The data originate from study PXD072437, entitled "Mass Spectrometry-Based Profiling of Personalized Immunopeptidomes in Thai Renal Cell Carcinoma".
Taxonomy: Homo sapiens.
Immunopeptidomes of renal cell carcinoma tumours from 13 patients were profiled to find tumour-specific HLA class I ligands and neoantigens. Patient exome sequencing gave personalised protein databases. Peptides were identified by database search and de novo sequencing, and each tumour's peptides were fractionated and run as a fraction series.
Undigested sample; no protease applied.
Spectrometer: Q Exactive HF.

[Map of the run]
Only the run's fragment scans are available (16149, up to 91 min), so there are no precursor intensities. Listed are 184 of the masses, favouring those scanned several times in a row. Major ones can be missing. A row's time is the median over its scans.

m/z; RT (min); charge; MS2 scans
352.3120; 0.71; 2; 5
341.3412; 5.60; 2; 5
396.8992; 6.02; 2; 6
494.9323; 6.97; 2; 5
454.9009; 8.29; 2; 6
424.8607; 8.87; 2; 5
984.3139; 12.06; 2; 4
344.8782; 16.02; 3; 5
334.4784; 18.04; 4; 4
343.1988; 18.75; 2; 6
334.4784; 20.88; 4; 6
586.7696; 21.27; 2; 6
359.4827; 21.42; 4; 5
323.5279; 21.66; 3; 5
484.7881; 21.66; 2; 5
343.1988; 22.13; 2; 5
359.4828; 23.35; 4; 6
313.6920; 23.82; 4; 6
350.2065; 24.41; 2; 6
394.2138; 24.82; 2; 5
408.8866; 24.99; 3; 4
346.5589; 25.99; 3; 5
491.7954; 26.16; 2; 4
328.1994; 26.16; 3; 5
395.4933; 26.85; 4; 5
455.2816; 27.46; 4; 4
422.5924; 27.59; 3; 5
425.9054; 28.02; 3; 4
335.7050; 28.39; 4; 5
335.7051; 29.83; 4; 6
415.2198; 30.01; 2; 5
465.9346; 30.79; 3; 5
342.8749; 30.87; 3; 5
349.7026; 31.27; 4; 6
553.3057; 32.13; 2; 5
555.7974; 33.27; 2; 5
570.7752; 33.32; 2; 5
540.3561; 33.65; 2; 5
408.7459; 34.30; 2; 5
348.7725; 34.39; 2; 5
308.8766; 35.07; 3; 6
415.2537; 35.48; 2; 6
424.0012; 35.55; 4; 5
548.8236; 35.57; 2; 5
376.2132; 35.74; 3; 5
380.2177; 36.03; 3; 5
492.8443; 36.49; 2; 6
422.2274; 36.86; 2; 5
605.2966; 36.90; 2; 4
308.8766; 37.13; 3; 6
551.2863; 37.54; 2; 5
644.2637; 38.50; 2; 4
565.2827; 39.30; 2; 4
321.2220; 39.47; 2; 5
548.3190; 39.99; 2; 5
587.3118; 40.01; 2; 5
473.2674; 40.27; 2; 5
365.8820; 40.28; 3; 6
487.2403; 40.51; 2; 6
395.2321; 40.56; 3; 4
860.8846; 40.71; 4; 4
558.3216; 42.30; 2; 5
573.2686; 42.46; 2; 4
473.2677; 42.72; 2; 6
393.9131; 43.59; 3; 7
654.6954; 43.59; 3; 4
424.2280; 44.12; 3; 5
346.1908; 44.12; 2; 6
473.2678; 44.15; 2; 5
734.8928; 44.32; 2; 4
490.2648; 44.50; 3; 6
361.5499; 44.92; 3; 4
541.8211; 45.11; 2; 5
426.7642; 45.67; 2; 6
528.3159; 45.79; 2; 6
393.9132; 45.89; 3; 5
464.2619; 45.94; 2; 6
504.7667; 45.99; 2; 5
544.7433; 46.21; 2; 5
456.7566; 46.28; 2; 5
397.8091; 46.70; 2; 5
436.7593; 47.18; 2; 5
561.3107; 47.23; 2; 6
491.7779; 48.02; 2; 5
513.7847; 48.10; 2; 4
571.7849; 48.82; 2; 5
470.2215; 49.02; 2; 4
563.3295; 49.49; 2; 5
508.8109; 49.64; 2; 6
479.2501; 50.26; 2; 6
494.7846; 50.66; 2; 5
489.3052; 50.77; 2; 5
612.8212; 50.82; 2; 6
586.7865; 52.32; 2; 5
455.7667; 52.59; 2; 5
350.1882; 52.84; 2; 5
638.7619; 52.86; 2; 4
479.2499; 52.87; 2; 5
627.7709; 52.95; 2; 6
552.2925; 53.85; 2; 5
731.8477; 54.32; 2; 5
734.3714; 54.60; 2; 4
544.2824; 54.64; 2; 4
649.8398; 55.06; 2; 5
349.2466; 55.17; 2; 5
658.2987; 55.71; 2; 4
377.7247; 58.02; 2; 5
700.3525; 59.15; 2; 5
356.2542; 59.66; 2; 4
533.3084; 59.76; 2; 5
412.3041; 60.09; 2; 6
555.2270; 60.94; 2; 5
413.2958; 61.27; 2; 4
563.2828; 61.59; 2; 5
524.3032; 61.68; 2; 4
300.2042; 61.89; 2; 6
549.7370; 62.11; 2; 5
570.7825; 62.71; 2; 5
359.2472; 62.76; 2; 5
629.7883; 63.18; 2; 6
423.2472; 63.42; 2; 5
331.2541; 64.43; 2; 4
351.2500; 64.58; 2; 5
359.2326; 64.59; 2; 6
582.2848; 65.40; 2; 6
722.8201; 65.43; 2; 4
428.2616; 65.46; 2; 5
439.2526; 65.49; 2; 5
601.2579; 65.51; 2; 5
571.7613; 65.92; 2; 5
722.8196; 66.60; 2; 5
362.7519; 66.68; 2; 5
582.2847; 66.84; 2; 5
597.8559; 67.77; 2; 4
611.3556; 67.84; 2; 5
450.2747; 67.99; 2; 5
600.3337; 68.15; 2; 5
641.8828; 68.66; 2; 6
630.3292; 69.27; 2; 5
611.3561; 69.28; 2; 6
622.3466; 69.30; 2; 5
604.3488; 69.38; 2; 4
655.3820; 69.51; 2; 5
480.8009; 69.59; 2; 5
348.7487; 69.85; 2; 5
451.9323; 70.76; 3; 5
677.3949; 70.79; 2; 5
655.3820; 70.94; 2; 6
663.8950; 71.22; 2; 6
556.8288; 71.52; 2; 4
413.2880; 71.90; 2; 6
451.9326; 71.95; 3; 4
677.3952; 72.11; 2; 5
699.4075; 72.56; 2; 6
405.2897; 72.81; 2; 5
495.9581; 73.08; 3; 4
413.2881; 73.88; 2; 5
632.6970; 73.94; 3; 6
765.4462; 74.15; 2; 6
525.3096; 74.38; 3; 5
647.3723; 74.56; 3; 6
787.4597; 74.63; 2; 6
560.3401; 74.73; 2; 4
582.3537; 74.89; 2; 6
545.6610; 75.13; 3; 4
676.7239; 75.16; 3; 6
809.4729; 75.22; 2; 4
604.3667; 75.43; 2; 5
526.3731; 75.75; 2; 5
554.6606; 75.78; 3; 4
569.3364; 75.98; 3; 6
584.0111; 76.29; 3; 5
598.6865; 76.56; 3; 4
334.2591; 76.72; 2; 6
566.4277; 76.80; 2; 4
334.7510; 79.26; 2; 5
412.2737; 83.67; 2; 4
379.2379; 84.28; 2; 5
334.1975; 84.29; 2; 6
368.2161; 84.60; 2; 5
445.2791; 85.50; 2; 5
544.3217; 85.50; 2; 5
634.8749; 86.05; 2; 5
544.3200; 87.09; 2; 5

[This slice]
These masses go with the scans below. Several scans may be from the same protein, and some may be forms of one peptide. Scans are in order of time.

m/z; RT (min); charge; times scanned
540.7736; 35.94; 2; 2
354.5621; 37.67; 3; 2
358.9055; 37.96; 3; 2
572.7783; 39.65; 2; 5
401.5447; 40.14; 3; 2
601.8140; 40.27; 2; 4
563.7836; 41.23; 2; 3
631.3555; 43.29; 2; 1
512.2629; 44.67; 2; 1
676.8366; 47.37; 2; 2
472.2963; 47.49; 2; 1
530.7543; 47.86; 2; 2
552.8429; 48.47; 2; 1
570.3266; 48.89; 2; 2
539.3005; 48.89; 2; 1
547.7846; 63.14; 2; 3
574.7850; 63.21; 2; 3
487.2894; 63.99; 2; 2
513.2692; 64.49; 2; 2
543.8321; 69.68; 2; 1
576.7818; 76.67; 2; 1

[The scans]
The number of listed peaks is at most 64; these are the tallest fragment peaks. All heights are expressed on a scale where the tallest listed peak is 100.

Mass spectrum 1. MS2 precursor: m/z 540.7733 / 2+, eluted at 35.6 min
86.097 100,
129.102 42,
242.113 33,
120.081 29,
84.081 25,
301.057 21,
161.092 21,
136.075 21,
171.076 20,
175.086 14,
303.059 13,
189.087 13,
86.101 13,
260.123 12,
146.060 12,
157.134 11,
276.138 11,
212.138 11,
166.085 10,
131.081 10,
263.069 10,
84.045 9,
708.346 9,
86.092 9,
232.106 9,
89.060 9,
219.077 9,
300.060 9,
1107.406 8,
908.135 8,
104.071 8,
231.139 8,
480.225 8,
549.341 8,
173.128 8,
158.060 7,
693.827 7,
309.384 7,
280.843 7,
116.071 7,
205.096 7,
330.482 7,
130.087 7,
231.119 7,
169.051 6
Assignments: 86.10 is Imm-L/I, 242.11 is b3-18, 84.08 is Imm-K-17, 161.09 is a2, 171.08 is b2-18, 189.09 is b2, 260.12 is b3, 708.35 is y5, 480.23 is y3, 205.10 is y1
Potential peptides:
1. TSAILDM[Oxidation]KW - very high, 99%
Protein: Diphthine methyltransferase (DPH7, Q9BTV6)

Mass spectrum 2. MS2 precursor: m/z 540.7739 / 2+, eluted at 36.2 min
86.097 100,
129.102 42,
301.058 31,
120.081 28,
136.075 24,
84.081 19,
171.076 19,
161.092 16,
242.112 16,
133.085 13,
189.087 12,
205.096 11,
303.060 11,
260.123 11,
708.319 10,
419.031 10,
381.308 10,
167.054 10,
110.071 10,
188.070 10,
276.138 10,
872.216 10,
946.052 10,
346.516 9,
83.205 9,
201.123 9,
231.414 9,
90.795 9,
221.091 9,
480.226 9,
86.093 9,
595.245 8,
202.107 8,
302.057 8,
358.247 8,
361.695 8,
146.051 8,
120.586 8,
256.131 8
The same precursor as scan 1. Recurring here: that scan's b2, b3, y1 and y3.
Assignments: 86.10 is Imm-L/I, 84.08 is Imm-K-17, 171.08 is b2-18, 161.09 is a2, 242.11 is b3-18, 189.09 is b2, 205.10 is y1, 260.12 is b3, 480.23 is y3, 595.25 is y4
Potential peptides:
1. TSAILDM[Oxidation]KW - very high, 99%
Protein: Diphthine methyltransferase (DPH7, Q9BTV6)

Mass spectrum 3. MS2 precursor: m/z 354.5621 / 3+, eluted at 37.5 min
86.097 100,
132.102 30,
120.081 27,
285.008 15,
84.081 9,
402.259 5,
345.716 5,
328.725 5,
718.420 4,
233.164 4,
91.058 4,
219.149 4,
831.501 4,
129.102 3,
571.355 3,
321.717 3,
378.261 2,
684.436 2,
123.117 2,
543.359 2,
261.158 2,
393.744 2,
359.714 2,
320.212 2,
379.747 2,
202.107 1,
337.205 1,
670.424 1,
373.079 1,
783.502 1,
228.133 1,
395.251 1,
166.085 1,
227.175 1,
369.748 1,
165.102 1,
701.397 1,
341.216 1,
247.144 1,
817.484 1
Assignments: 86.10 is Imm-L/I, 132.10 is y1, 120.08 is Imm-F, 84.08 is Imm-K-17, 219.15 is internal VF-28, 129.10 is b2^2+, 571.36 is b5, 684.44 is b6, 543.36 is a5, 261.16 is y2-18, 783.50 is b7, 247.14 is internal VF
Potential peptides:
1. KKKADIVFL - moderate, 80%
2. anything else - very low, 20%

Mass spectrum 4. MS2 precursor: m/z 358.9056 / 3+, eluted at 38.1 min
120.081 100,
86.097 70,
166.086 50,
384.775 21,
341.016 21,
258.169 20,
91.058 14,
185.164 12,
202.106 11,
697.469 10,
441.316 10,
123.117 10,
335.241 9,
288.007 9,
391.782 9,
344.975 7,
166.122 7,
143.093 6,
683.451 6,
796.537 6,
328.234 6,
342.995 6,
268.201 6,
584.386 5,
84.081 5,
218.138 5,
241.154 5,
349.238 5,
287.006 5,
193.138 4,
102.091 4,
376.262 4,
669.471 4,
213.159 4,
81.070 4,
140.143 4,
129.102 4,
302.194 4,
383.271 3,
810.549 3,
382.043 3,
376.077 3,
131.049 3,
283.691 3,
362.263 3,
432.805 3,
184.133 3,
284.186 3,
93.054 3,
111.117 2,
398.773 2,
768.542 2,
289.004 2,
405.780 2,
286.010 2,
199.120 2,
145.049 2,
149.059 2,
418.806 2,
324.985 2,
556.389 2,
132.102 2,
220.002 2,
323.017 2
Assignments: 120.08 is Imm-F, 86.10 is Imm-L/I, 166.09 is y1, 185.16 is internal VL-28, 697.47 is b6, 796.54 is b7, 584.39 is b5, 84.08 is Imm-K-17, 349.24 is b6^2+, 669.47 is a6, 213.16 is internal VL, 283.69 is b5-18^2+, 284.19 is b5-17^2+, 398.77 is b7^2+, 768.54 is a7, 556.39 is a5
Potential peptides:
1. LSRKVLVLF - high, 95%
Protein: Roquin-1 (RC3H1, Q5TC82) (or a close relative)

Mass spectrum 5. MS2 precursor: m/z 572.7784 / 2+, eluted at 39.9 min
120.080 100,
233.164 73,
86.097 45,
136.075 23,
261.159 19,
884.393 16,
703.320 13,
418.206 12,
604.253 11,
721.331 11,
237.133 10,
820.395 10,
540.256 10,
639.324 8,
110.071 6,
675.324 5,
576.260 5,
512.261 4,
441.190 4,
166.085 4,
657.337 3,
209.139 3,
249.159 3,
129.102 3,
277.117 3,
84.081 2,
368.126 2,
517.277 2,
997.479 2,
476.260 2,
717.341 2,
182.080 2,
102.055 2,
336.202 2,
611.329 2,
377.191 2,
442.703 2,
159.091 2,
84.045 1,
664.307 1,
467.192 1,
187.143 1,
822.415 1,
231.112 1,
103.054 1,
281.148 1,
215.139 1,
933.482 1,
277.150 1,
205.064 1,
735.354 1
Assignments: 120.08 is Imm-F, 233.16 is a2, 86.10 is Imm-L/I, 136.08 is Imm-Y, 261.16 is b2, 884.39 is y7, 418.21 is y3, 721.33 is y6, 237.13 is internal VH, 820.40 is y7-64, 110.07 is Imm-H, 441.19 is internal GM[Oxidation]VH, 209.14 is internal VH-28, 368.13 is internal YGM[Oxidation], 517.28 is y4, 997.48 is y8, 182.08 is y1, 336.20 is internal VHV, 442.70 is y7^2+, 664.31 is y5, 467.19 is internal YGM[Oxidation]V, 281.15 is y2, 933.48 is y8-64, 205.06 is internal GM[Oxidation]
Potential peptides:
1. FLYGM[Oxidation]VHVY - very high, 99%
Protein: ER membrane protein complex subunit 6 (EMC6, Q9BV81)

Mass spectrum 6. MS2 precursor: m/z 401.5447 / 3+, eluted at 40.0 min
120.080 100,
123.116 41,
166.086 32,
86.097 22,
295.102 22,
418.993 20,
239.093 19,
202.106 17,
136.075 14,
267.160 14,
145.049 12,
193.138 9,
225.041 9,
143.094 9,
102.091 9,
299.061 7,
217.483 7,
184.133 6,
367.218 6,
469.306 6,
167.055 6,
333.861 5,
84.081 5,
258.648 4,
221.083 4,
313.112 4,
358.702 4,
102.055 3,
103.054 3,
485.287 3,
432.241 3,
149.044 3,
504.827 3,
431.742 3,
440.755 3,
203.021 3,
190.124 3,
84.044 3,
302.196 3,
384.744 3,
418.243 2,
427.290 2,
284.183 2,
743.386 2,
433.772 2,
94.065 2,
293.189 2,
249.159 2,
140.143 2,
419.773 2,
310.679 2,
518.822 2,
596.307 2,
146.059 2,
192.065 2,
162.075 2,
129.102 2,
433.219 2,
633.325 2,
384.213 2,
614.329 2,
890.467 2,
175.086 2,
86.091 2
Assignments: 120.08 is Imm-F, 166.09 is y1, 86.10 is Imm-L/I, 136.08 is Imm-Y, 84.08 is Imm-K-17, 102.06 is Imm-E, 485.29 is b4, 84.04 is Imm-E-18, 890.47 is b7
Potential peptides:
1. RAKEYLEFF - moderate, 70%
2. anything else - very low, 30%
Protein: Zinc finger and BTB domain-containing protein 7A (ZBTB7A, O95365), if the peptide is right

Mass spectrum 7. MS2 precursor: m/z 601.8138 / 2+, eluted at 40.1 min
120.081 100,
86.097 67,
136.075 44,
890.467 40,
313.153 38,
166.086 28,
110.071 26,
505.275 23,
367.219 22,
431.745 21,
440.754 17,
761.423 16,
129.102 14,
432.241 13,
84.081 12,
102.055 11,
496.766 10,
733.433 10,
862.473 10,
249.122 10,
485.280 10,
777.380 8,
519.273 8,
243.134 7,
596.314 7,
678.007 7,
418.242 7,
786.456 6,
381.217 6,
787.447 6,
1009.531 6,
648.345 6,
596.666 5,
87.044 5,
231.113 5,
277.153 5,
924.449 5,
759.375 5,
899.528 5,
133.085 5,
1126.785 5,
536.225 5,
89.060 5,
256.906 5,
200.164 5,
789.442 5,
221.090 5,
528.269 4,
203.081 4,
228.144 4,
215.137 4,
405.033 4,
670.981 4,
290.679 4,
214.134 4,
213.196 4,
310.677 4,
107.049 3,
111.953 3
Assignments: 120.08 is Imm-F, 86.10 is Imm-L/I, 136.08 is Imm-Y, 890.47 is b7, 313.15 is y2, 166.09 is y1, 761.42 is b6, 84.08 is Imm-K-17, 102.06 is Imm-E, 733.43 is a6, 862.47 is a7, 485.28 is b4, 519.27 is b8^2+, 243.13 is internal LE, 381.22 is b6^2+, 648.35 is b5, 277.15 is internal YL, 228.14 is b2, 215.14 is internal LE-28
Potential peptides:
1. RAKEYLEFF - very high, 99%
Protein: Zinc finger and BTB domain-containing protein 7A (ZBTB7A, O95365)

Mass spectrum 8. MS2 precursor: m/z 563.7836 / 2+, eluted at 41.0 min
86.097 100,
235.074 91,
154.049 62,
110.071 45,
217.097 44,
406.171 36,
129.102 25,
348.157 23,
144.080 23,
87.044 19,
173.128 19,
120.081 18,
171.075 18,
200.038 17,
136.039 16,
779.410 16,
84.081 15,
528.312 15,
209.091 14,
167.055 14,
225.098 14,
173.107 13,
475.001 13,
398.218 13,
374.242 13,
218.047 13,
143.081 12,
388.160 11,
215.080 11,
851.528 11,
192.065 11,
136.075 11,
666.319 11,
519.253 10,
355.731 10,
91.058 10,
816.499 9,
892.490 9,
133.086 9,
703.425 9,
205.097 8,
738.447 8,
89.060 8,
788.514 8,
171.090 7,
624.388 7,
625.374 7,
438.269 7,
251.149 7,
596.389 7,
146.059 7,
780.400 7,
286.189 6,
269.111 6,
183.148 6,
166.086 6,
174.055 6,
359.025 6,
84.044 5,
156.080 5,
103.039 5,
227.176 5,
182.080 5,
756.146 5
Assignments: 86.10 is Imm-L/I, 235.07 is b2, 110.07 is Imm-H, 406.17 is y3, 348.16 is b3, 120.08 is Imm-F, 171.08 is b2-64, 779.41 is y6, 398.22 is internal FIH, 374.24 is internal IIF, 388.16 is y3-18, 136.08 is Imm-Y, 666.32 is y5, 519.25 is y4, 892.49 is y7, 269.11 is y2, 182.08 is y1
Potential peptides:
1. SM[Oxidation]IIFIHSY - very high, 99%
Protein: RING finger protein 145 (RNF145, Q96MT1)

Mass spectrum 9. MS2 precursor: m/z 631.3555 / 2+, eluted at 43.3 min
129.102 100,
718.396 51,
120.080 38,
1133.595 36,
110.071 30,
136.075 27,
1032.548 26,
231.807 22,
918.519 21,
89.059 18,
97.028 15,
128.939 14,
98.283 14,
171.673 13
Assignments: 718.40 is y5, 120.08 is Imm-F, 1133.60 is y9, 1032.55 is y8, 918.52 is y7
Potential peptides:
1. KTNSLPLRFW - high, 90%
Protein: Plexin-D1 (PLXND1, Q9Y4D7) (or a close relative)

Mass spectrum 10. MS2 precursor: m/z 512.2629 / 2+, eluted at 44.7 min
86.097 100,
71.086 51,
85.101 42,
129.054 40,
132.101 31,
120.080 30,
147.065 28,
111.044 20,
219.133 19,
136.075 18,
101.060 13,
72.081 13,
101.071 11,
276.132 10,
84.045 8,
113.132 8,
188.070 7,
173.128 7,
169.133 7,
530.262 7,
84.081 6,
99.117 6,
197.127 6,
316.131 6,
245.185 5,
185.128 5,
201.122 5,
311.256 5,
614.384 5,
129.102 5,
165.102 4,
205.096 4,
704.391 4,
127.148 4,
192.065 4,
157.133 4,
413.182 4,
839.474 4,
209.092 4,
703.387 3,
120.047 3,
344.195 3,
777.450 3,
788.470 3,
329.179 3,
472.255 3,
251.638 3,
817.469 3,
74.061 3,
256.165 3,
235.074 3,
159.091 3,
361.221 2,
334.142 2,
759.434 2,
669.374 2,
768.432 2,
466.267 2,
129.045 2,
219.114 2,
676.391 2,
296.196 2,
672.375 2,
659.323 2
Assignments: 86.10 is Imm-L/I, 132.10 is y1, 120.08 is Imm-F, 219.13 is y2, 72.08 is Imm-V, 101.07 is Imm-Q, 84.05 is Imm-Q-17, 530.26 is b5, 316.13 is b3-18, 201.12 is y2-18, 413.18 is b4-18, 344.20 is internal PVF, 329.18 is y3-18, 472.26 is internal PVFQ, 334.14 is b3, 466.27 is b5-64, 672.38 is y6-18, 659.32 is b6-18
Potential peptides:
1. VSM[Oxidation]PVFQSL - very high, 98%
Protein: ER degradation-enhancing alpha-mannosidase-like protein 2 (EDEM2, Q9BV94)

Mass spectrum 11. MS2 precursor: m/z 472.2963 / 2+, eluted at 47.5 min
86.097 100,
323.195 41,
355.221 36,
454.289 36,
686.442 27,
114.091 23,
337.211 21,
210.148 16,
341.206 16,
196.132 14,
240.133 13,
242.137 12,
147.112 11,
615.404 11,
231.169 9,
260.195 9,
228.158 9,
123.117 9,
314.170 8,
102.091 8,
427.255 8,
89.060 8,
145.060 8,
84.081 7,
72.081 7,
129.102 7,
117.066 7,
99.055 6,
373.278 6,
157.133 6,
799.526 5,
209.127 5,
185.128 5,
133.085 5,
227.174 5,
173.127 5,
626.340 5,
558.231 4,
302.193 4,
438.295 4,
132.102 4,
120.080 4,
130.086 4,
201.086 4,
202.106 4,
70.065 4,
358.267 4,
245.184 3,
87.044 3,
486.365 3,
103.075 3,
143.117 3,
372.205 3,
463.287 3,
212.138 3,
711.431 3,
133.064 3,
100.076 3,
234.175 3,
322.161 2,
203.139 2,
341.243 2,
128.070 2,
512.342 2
Assignments: 86.10 is Imm-L/I, 686.44 is y6, 240.13 is b3-18, 147.11 is y1, 615.40 is y5, 260.20 is y2, 314.17 is internal LAE, 427.26 is internal LAEI, 145.06 is b2, 84.08 is Imm-K-17, 129.10 is y1-18, 117.07 is a2, 373.28 is y3, 799.53 is y7, 130.09 is y1-17, 486.37 is y4, 463.29 is p-18^2+
Potential peptides:
1. GSLAEILLK - very high, 99%
Protein: Importin-7 (IPO7, O95373) (or a close relative)

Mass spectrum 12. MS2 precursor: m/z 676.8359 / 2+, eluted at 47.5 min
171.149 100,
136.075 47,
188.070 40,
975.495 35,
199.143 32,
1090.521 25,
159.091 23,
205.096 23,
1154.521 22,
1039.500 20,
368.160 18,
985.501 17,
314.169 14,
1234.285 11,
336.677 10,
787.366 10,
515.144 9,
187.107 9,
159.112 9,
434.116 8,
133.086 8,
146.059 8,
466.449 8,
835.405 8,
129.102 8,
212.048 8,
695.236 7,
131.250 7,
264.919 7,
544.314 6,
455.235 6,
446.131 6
Assignments: 171.15 is a2, 136.08 is Imm-Y, 975.50 is y8-64, 199.14 is b2, 1090.52 is y9-64, 159.09 is Imm-W, 205.10 is y1, 1154.52 is y9, 1039.50 is y8, 368.16 is y2, 985.50 is b9, 314.17 is b3
Potential peptides:
1. VVDPLRGTM[Oxidation]YW - high, 90%
Protein: Prolow-density lipoprotein receptor-related protein 1 (LRP1, Q07954)

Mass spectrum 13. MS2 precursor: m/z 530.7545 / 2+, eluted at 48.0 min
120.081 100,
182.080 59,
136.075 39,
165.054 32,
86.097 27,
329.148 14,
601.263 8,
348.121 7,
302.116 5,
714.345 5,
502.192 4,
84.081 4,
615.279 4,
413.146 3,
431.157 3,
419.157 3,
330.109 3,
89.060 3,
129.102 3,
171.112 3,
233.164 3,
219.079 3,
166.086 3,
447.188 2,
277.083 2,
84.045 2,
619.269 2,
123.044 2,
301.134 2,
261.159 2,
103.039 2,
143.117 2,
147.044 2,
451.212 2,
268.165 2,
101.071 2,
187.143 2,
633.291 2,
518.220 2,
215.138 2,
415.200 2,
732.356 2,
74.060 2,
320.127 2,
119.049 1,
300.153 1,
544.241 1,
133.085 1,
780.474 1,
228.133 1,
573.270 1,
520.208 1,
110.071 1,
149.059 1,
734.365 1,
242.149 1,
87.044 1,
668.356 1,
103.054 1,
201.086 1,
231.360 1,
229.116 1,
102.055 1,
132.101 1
Assignments: 120.08 is Imm-F, 182.08 is y1, 136.08 is Imm-Y, 86.10 is Imm-L/I, 329.15 is y2, 601.26 is b6-18, 348.12 is internal AEM[Oxidation], 302.12 is internal M[Oxidation]AT-18, 714.35 is b7-18, 419.16 is internal AEM[Oxidation]A, 330.11 is internal AEM[Oxidation]-18, 171.11 is b2, 233.16 is internal LF-28, 219.08 is internal M[Oxidation]A, 447.19 is b4, 277.08 is internal EM[Oxidation], 84.05 is Imm-E-18, 619.27 is b6, 261.16 is internal LF, 143.12 is a2, 187.14 is internal TL-28, 518.22 is b5, 215.14 is internal TL, 732.36 is b7, 74.06 is Imm-T, 320.13 is internal M[Oxidation]AT, 300.15 is b3, 668.36 is b7-64, 201.09 is internal AE, 102.06 is Imm-E
Potential peptides:
1. VAEM[Oxidation]ATLFY - very high, 99%
Protein: Peroxisomal N(1)-acetyl-spermine/spermidine oxidase (PAOX, Q6QHF9)

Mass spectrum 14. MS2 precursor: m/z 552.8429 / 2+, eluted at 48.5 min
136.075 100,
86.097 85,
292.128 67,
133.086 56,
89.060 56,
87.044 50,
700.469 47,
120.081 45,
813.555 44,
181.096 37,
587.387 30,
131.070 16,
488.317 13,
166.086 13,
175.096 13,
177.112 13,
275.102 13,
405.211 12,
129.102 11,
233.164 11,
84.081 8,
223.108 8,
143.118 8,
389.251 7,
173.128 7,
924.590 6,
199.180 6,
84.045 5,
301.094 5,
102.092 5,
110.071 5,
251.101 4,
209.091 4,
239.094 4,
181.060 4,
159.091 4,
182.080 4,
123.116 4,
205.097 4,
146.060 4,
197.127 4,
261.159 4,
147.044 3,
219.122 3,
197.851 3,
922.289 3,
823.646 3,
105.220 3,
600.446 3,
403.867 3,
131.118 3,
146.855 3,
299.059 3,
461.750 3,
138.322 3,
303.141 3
Assignments: 136.08 is Imm-Y, 86.10 is Imm-L/I, 292.13 is b2, 700.47 is y6, 813.56 is y7, 587.39 is y5, 488.32 is y4, 275.10 is b2-17, 405.21 is b3, 389.25 is y3, 924.59 is y8-17, 84.05 is Imm-Q-17
Potential peptides:
1. YQILVVTRL - very high, 99%
Protein: HCLS1-binding protein 3 (HS1BP3, Q53T59)

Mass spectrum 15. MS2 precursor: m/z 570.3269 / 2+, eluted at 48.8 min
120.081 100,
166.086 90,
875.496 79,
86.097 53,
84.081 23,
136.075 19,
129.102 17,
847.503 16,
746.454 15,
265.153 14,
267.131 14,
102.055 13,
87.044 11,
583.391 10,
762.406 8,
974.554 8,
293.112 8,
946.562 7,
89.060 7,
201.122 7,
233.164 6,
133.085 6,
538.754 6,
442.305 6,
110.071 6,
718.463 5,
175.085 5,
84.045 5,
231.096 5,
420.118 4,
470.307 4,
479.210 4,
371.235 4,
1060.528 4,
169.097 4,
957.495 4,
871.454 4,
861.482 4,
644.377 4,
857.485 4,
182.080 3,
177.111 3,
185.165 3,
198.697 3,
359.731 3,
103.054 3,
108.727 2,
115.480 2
Assignments: 120.08 is Imm-F, 166.09 is y1, 875.50 is b7, 86.10 is Imm-L/I, 136.08 is Imm-Y, 847.50 is a7, 746.45 is b6, 265.15 is y2, 102.06 is Imm-E, 583.39 is b5, 974.55 is b8, 293.11 is internal YE, 946.56 is a8, 718.46 is a6, 84.05 is Imm-E-18, 470.31 is b4, 371.24 is b3, 857.49 is b7-18
Potential peptides:
1. ITRVLYEVF - very high, 99%
Protein: E3 SUMO-protein ligase ZBED1 (ZBED1, O96006)

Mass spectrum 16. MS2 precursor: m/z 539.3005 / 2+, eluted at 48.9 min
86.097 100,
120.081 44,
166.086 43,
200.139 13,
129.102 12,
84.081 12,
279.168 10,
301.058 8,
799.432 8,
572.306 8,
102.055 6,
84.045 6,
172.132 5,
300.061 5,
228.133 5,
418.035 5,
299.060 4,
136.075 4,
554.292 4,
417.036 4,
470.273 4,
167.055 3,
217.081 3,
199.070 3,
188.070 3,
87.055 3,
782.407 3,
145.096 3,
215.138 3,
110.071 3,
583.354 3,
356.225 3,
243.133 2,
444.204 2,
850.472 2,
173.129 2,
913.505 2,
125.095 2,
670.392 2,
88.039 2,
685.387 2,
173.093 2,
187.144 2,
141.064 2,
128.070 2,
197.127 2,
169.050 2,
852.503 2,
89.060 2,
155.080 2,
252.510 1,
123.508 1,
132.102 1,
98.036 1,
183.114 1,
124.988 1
Assignments: 86.10 is Imm-L/I, 120.08 is Imm-F, 166.09 is y1, 200.14 is a2, 84.08 is Imm-K-17, 279.17 is y2, 799.43 is b7, 102.06 is Imm-E, 84.05 is Imm-E-18, 228.13 is b2, 470.27 is b4, 217.08 is internal SE, 199.07 is internal SE-18, 87.06 is a1, 782.41 is b7-17, 215.14 is internal EL-28, 583.35 is b5, 356.23 is b3, 243.13 is internal EL, 444.20 is internal NISE, 850.47 is y7, 670.39 is b6
Potential peptides:
1. NLKNISELF - very high, 99%
Protein: Mitochondrial Rho GTPase 1 (RHOT1, Q8IXI2)

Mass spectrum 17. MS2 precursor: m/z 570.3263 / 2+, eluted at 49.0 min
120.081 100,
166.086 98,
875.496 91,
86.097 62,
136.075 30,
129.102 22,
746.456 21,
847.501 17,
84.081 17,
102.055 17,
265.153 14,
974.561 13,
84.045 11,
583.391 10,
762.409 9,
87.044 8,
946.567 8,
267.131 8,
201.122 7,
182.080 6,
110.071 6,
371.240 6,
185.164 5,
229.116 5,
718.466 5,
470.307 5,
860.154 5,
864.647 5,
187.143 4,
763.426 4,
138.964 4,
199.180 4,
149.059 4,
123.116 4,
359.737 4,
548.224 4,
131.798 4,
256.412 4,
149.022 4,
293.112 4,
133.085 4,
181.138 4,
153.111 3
Same precursor as scan 15 and at about the same time. Shared peaks include that scan's b3, b4, b5, b6, b7, b8, y1 and y2.
Assignments: 120.08 is Imm-F, 166.09 is y1, 875.50 is b7, 86.10 is Imm-L/I, 136.08 is Imm-Y, 746.46 is b6, 847.50 is a7, 102.06 is Imm-E, 265.15 is y2, 974.56 is b8, 84.05 is Imm-E-18, 583.39 is b5, 946.57 is a8, 201.12 is internal EV-28, 371.24 is b3, 229.12 is internal EV, 470.31 is b4, 187.14 is a2, 293.11 is internal YE
Potential peptides:
1. ITRVLYEVF - very high, 99%
Protein: E3 SUMO-protein ligase ZBED1 (ZBED1, O96006)

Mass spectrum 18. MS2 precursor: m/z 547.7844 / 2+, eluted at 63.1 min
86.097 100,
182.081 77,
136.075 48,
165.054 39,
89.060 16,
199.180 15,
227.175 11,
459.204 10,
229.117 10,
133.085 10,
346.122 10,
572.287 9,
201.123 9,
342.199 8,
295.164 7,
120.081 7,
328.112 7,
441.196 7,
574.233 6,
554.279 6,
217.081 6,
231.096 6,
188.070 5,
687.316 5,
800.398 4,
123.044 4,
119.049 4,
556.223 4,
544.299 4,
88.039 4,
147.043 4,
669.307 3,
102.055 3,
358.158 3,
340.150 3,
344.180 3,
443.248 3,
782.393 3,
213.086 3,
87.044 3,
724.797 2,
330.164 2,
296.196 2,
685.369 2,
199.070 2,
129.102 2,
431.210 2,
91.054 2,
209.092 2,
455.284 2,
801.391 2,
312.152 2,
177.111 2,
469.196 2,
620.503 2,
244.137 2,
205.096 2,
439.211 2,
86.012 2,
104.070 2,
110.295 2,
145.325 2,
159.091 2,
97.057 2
Assignments: 86.10 is Imm-L/I, 182.08 is y1, 136.08 is Imm-Y, 199.18 is internal II-28, 227.18 is internal II, 459.20 is b4, 229.12 is internal LD, 572.29 is b5, 201.12 is b2, 342.20 is internal LDI, 295.16 is y2, 441.20 is b4-18, 554.28 is b5-18, 687.32 is b6, 800.40 is b7, 544.30 is a5, 88.04 is Imm-D, 669.31 is b6-18, 102.06 is Imm-E, 358.16 is internal ELD, 340.15 is internal ELD-18, 782.39 is b7-18, 330.16 is b3, 431.21 is a4, 455.28 is internal LDII, 312.15 is b3-18
Potential peptides:
1. SIEELDIIY - very high, 98%
Protein: Developmentally-regulated GTP-binding protein 1 (DRG1, Q9Y295)

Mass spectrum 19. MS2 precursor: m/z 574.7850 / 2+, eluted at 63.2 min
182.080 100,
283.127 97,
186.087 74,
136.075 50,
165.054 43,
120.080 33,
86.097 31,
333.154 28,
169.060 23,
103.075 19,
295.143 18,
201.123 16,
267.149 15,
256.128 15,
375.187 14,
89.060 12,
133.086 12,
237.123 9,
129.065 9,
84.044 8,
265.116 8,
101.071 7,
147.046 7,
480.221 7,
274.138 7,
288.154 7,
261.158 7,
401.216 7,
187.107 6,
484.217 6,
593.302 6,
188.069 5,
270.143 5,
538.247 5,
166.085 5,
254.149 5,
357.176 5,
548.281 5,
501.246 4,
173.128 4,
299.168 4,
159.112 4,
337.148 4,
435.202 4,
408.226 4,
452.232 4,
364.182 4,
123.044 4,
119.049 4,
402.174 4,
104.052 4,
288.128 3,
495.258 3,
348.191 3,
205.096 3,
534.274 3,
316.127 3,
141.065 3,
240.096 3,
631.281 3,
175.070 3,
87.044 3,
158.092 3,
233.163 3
Assignments: 182.08 is y1, 283.13 is y2, 186.09 is b2, 136.08 is Imm-Y, 120.08 is Imm-F, 86.10 is Imm-L/I, 333.15 is b3, 169.06 is b2-17, 295.14 is internal FF, 201.12 is internal LS, 267.15 is internal FF-28, 256.13 is internal SSV-18, 375.19 is internal SSVT, 84.04 is Imm-Q-17, 265.12 is y2-18, 101.07 is Imm-Q, 480.22 is b4, 274.14 is internal SSV, 288.15 is internal LSS, 261.16 is internal FL, 187.11 is internal SV, 593.30 is b5, 270.14 is internal LSS-18, 538.25 is y5-18, 173.13 is internal LS-28, 159.11 is internal SV-28, 408.23 is internal FFL, 364.18 is y3-18, 495.26 is internal FFLS, 348.19 is internal FLS, 316.13 is b3-17, 175.07 is internal SS, 158.09 is a2, 233.16 is internal FL-28
Potential peptides:
1. GQFFLSSVTY - very high, 99%
Protein: DmX-like protein 2 (DMXL2, Q8TDJ6)

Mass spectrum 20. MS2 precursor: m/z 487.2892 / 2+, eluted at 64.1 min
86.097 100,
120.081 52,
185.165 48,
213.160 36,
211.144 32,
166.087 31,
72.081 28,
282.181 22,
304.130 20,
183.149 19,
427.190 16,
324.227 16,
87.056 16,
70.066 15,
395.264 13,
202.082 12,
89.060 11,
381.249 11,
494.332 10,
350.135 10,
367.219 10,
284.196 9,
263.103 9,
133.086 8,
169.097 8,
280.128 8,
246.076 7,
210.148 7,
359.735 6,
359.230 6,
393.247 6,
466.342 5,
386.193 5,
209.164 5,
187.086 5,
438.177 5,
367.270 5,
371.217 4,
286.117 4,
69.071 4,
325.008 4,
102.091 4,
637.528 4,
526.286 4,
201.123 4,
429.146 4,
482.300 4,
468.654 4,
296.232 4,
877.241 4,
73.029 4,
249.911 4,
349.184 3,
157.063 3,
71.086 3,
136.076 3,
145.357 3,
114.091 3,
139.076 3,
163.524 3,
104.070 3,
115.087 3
Assignments: 86.10 is Imm-L/I, 120.08 is Imm-F, 185.17 is a2, 213.16 is b2, 211.14 is internal PI, 166.09 is y1, 72.08 is Imm-V, 282.18 is internal IAP, 183.15 is internal PI-28, 324.23 is internal PII, 87.06 is Imm-N, 70.07 is Imm-P, 395.26 is internal IAPI, 202.08 is internal SN, 381.25 is b4, 494.33 is b5, 350.14 is y3-17, 284.20 is b3, 263.10 is y2-17, 169.10 is internal AP, 280.13 is y2, 201.12 is internal IS
Potential peptides:
1. VIAPIISNF - high, 90%
Protein: Solute carrier family 12 member 2 (SLC12A2, P55011)

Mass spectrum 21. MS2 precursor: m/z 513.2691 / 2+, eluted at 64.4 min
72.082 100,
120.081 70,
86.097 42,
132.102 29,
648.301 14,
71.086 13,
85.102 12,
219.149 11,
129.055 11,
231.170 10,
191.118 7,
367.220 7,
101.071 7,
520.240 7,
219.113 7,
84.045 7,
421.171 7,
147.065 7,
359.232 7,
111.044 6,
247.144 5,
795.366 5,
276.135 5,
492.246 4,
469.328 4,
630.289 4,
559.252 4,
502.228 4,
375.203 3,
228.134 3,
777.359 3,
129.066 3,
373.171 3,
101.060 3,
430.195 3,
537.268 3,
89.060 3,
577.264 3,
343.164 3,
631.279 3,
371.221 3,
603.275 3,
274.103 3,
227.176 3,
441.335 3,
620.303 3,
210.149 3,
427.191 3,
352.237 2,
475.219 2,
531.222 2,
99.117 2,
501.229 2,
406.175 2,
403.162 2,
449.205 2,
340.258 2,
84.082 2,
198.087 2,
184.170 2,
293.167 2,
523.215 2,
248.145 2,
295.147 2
Assignments: 72.08 is Imm-V, 120.08 is Imm-F, 86.10 is Imm-L/I, 132.10 is y1, 648.30 is b6, 219.15 is internal FV-28, 231.17 is y2, 191.12 is a2, 101.07 is Imm-Q, 520.24 is b5, 219.11 is b2, 84.05 is Imm-Q-17, 421.17 is b4, 247.14 is internal FV, 795.37 is b7, 276.14 is internal QF, 492.25 is a5, 630.29 is b6-18, 502.23 is b5-18, 375.20 is internal VQF, 228.13 is internal VQ, 777.36 is b7-18, 373.17 is internal ASDV, 430.20 is internal SDVQ, 343.16 is internal DVQ, 631.28 is b6-17, 274.10 is internal ASD, 620.30 is a6, 403.16 is b4-18
Potential peptides:
1. FASDVQFVL - very high, 99%
Protein: Ras association domain-containing protein 7 (RASSF7, Q02833)

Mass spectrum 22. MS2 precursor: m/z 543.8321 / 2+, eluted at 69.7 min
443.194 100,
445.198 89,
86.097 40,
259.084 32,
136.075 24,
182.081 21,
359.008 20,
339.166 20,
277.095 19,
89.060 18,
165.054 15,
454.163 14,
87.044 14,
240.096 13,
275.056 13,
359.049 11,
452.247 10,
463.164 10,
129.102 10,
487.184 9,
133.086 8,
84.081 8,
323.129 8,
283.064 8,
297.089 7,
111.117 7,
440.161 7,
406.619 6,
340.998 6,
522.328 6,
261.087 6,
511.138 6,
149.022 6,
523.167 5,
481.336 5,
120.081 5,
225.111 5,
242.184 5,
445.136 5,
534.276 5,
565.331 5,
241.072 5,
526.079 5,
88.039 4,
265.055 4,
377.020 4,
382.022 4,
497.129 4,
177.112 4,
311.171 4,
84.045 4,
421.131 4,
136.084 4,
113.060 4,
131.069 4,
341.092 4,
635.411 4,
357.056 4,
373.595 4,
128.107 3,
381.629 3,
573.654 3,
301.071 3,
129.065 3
Assignments: 86.10 is Imm-L/I, 136.08 is Imm-Y, 182.08 is y1, 339.17 is b3, 240.10 is b2, 452.25 is b4, 84.08 is Imm-K-17, 522.33 is y4, 565.33 is b5, 311.17 is a3, 84.05 is a1, 635.41 is y5
Potential peptides:
1. [Gln->pyro-Glu]-QQVLLKVLY - very high, 98%
Protein: Importin-7 (IPO7, O95373)

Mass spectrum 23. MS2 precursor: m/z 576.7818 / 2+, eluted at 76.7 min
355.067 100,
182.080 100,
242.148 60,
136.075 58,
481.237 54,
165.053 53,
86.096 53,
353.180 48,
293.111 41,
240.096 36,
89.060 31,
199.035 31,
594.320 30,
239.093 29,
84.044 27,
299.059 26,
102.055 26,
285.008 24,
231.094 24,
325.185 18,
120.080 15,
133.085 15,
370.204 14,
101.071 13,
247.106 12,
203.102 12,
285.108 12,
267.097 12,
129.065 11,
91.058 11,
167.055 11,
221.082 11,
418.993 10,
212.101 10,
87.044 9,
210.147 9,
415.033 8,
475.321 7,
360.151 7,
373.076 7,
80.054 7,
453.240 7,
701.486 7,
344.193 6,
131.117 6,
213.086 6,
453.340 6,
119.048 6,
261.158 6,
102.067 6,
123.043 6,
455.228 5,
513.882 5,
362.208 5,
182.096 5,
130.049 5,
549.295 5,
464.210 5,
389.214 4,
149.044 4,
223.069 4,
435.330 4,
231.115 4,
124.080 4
Assignments: 182.08 is y1, 242.15 is internal QL, 136.08 is Imm-Y, 481.24 is b4, 86.10 is Imm-L/I, 353.18 is b3, 293.11 is y2-18, 240.10 is b2, 594.32 is b5, 84.04 is a1, 102.06 is Imm-E, 231.09 is internal TE, 325.19 is a3, 120.08 is Imm-F, 370.20 is internal QLQ, 101.07 is Imm-Q, 203.10 is internal TE-28, 212.10 is a2, 453.24 is a4, 213.09 is internal TE-18, 261.16 is internal LF, 464.21 is b4-17, 389.21 is internal QLF, 223.07 is b2-17
Potential peptides:
1. [Gln->pyro-Glu]-QQLQLFTEY - very high, 99%
Protein: Atlastin-3 (ATL3, Q6DD88)

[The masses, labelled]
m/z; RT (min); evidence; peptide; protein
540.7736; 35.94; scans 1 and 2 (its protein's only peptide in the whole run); TSAILDM[Oxidation]KW; DPH7 (rests on one peptide)
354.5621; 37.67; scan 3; KKKADIVFL (uncertain); -
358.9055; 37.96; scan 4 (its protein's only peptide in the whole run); LSRKVLVLF; RC3H1 (or a close relative) (rests on one peptide)
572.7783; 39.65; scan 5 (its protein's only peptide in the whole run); FLYGM[Oxidation]VHVY; EMC6 (rests on one peptide)
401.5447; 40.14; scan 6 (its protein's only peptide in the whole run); RAKEYLEFF (uncertain); ZBTB7A, if the peptide is right (rests on one peptide)
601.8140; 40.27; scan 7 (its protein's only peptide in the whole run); RAKEYLEFF; ZBTB7A (rests on one peptide)
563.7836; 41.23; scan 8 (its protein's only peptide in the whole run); SM[Oxidation]IIFIHSY; RNF145 (rests on one peptide)
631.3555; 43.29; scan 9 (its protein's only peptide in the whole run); KTNSLPLRFW; PLXND1 (or a close relative) (rests on one peptide)
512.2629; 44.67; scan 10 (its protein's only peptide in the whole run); VSM[Oxidation]PVFQSL; EDEM2 (rests on one peptide)
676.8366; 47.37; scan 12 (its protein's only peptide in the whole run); VVDPLRGTM[Oxidation]YW; LRP1 (rests on one peptide)
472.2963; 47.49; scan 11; GSLAEILLK; IPO7 (or a close relative)
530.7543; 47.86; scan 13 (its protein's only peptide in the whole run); VAEM[Oxidation]ATLFY; PAOX (rests on one peptide)
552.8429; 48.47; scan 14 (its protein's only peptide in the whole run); YQILVVTRL; HS1BP3 (rests on one peptide)
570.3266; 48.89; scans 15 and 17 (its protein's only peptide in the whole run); ITRVLYEVF; ZBED1 (rests on one peptide)
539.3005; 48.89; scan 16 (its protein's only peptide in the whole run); NLKNISELF; RHOT1 (rests on one peptide)
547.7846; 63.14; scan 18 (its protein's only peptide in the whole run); SIEELDIIY; DRG1 (rests on one peptide)
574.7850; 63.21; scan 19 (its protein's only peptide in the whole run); GQFFLSSVTY; DMXL2 (rests on one peptide)
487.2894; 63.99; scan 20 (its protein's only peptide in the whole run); VIAPIISNF; SLC12A2 (rests on one peptide)
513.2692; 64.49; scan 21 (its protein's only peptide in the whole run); FASDVQFVL; RASSF7 (rests on one peptide)
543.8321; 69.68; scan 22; [Gln->pyro-Glu]-QQVLLKVLY; IPO7
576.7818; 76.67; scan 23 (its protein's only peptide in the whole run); [Gln->pyro-Glu]-QQLQLFTEY; ATL3 (rests on one peptide)

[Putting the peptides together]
- Scans 11 and 22: 2 peptides of Importin-7 (IPO7, O95373). These scans cover residues 301-309 and 437-445 of its 1038 residues. 1 of the peptides could also come from a close relative.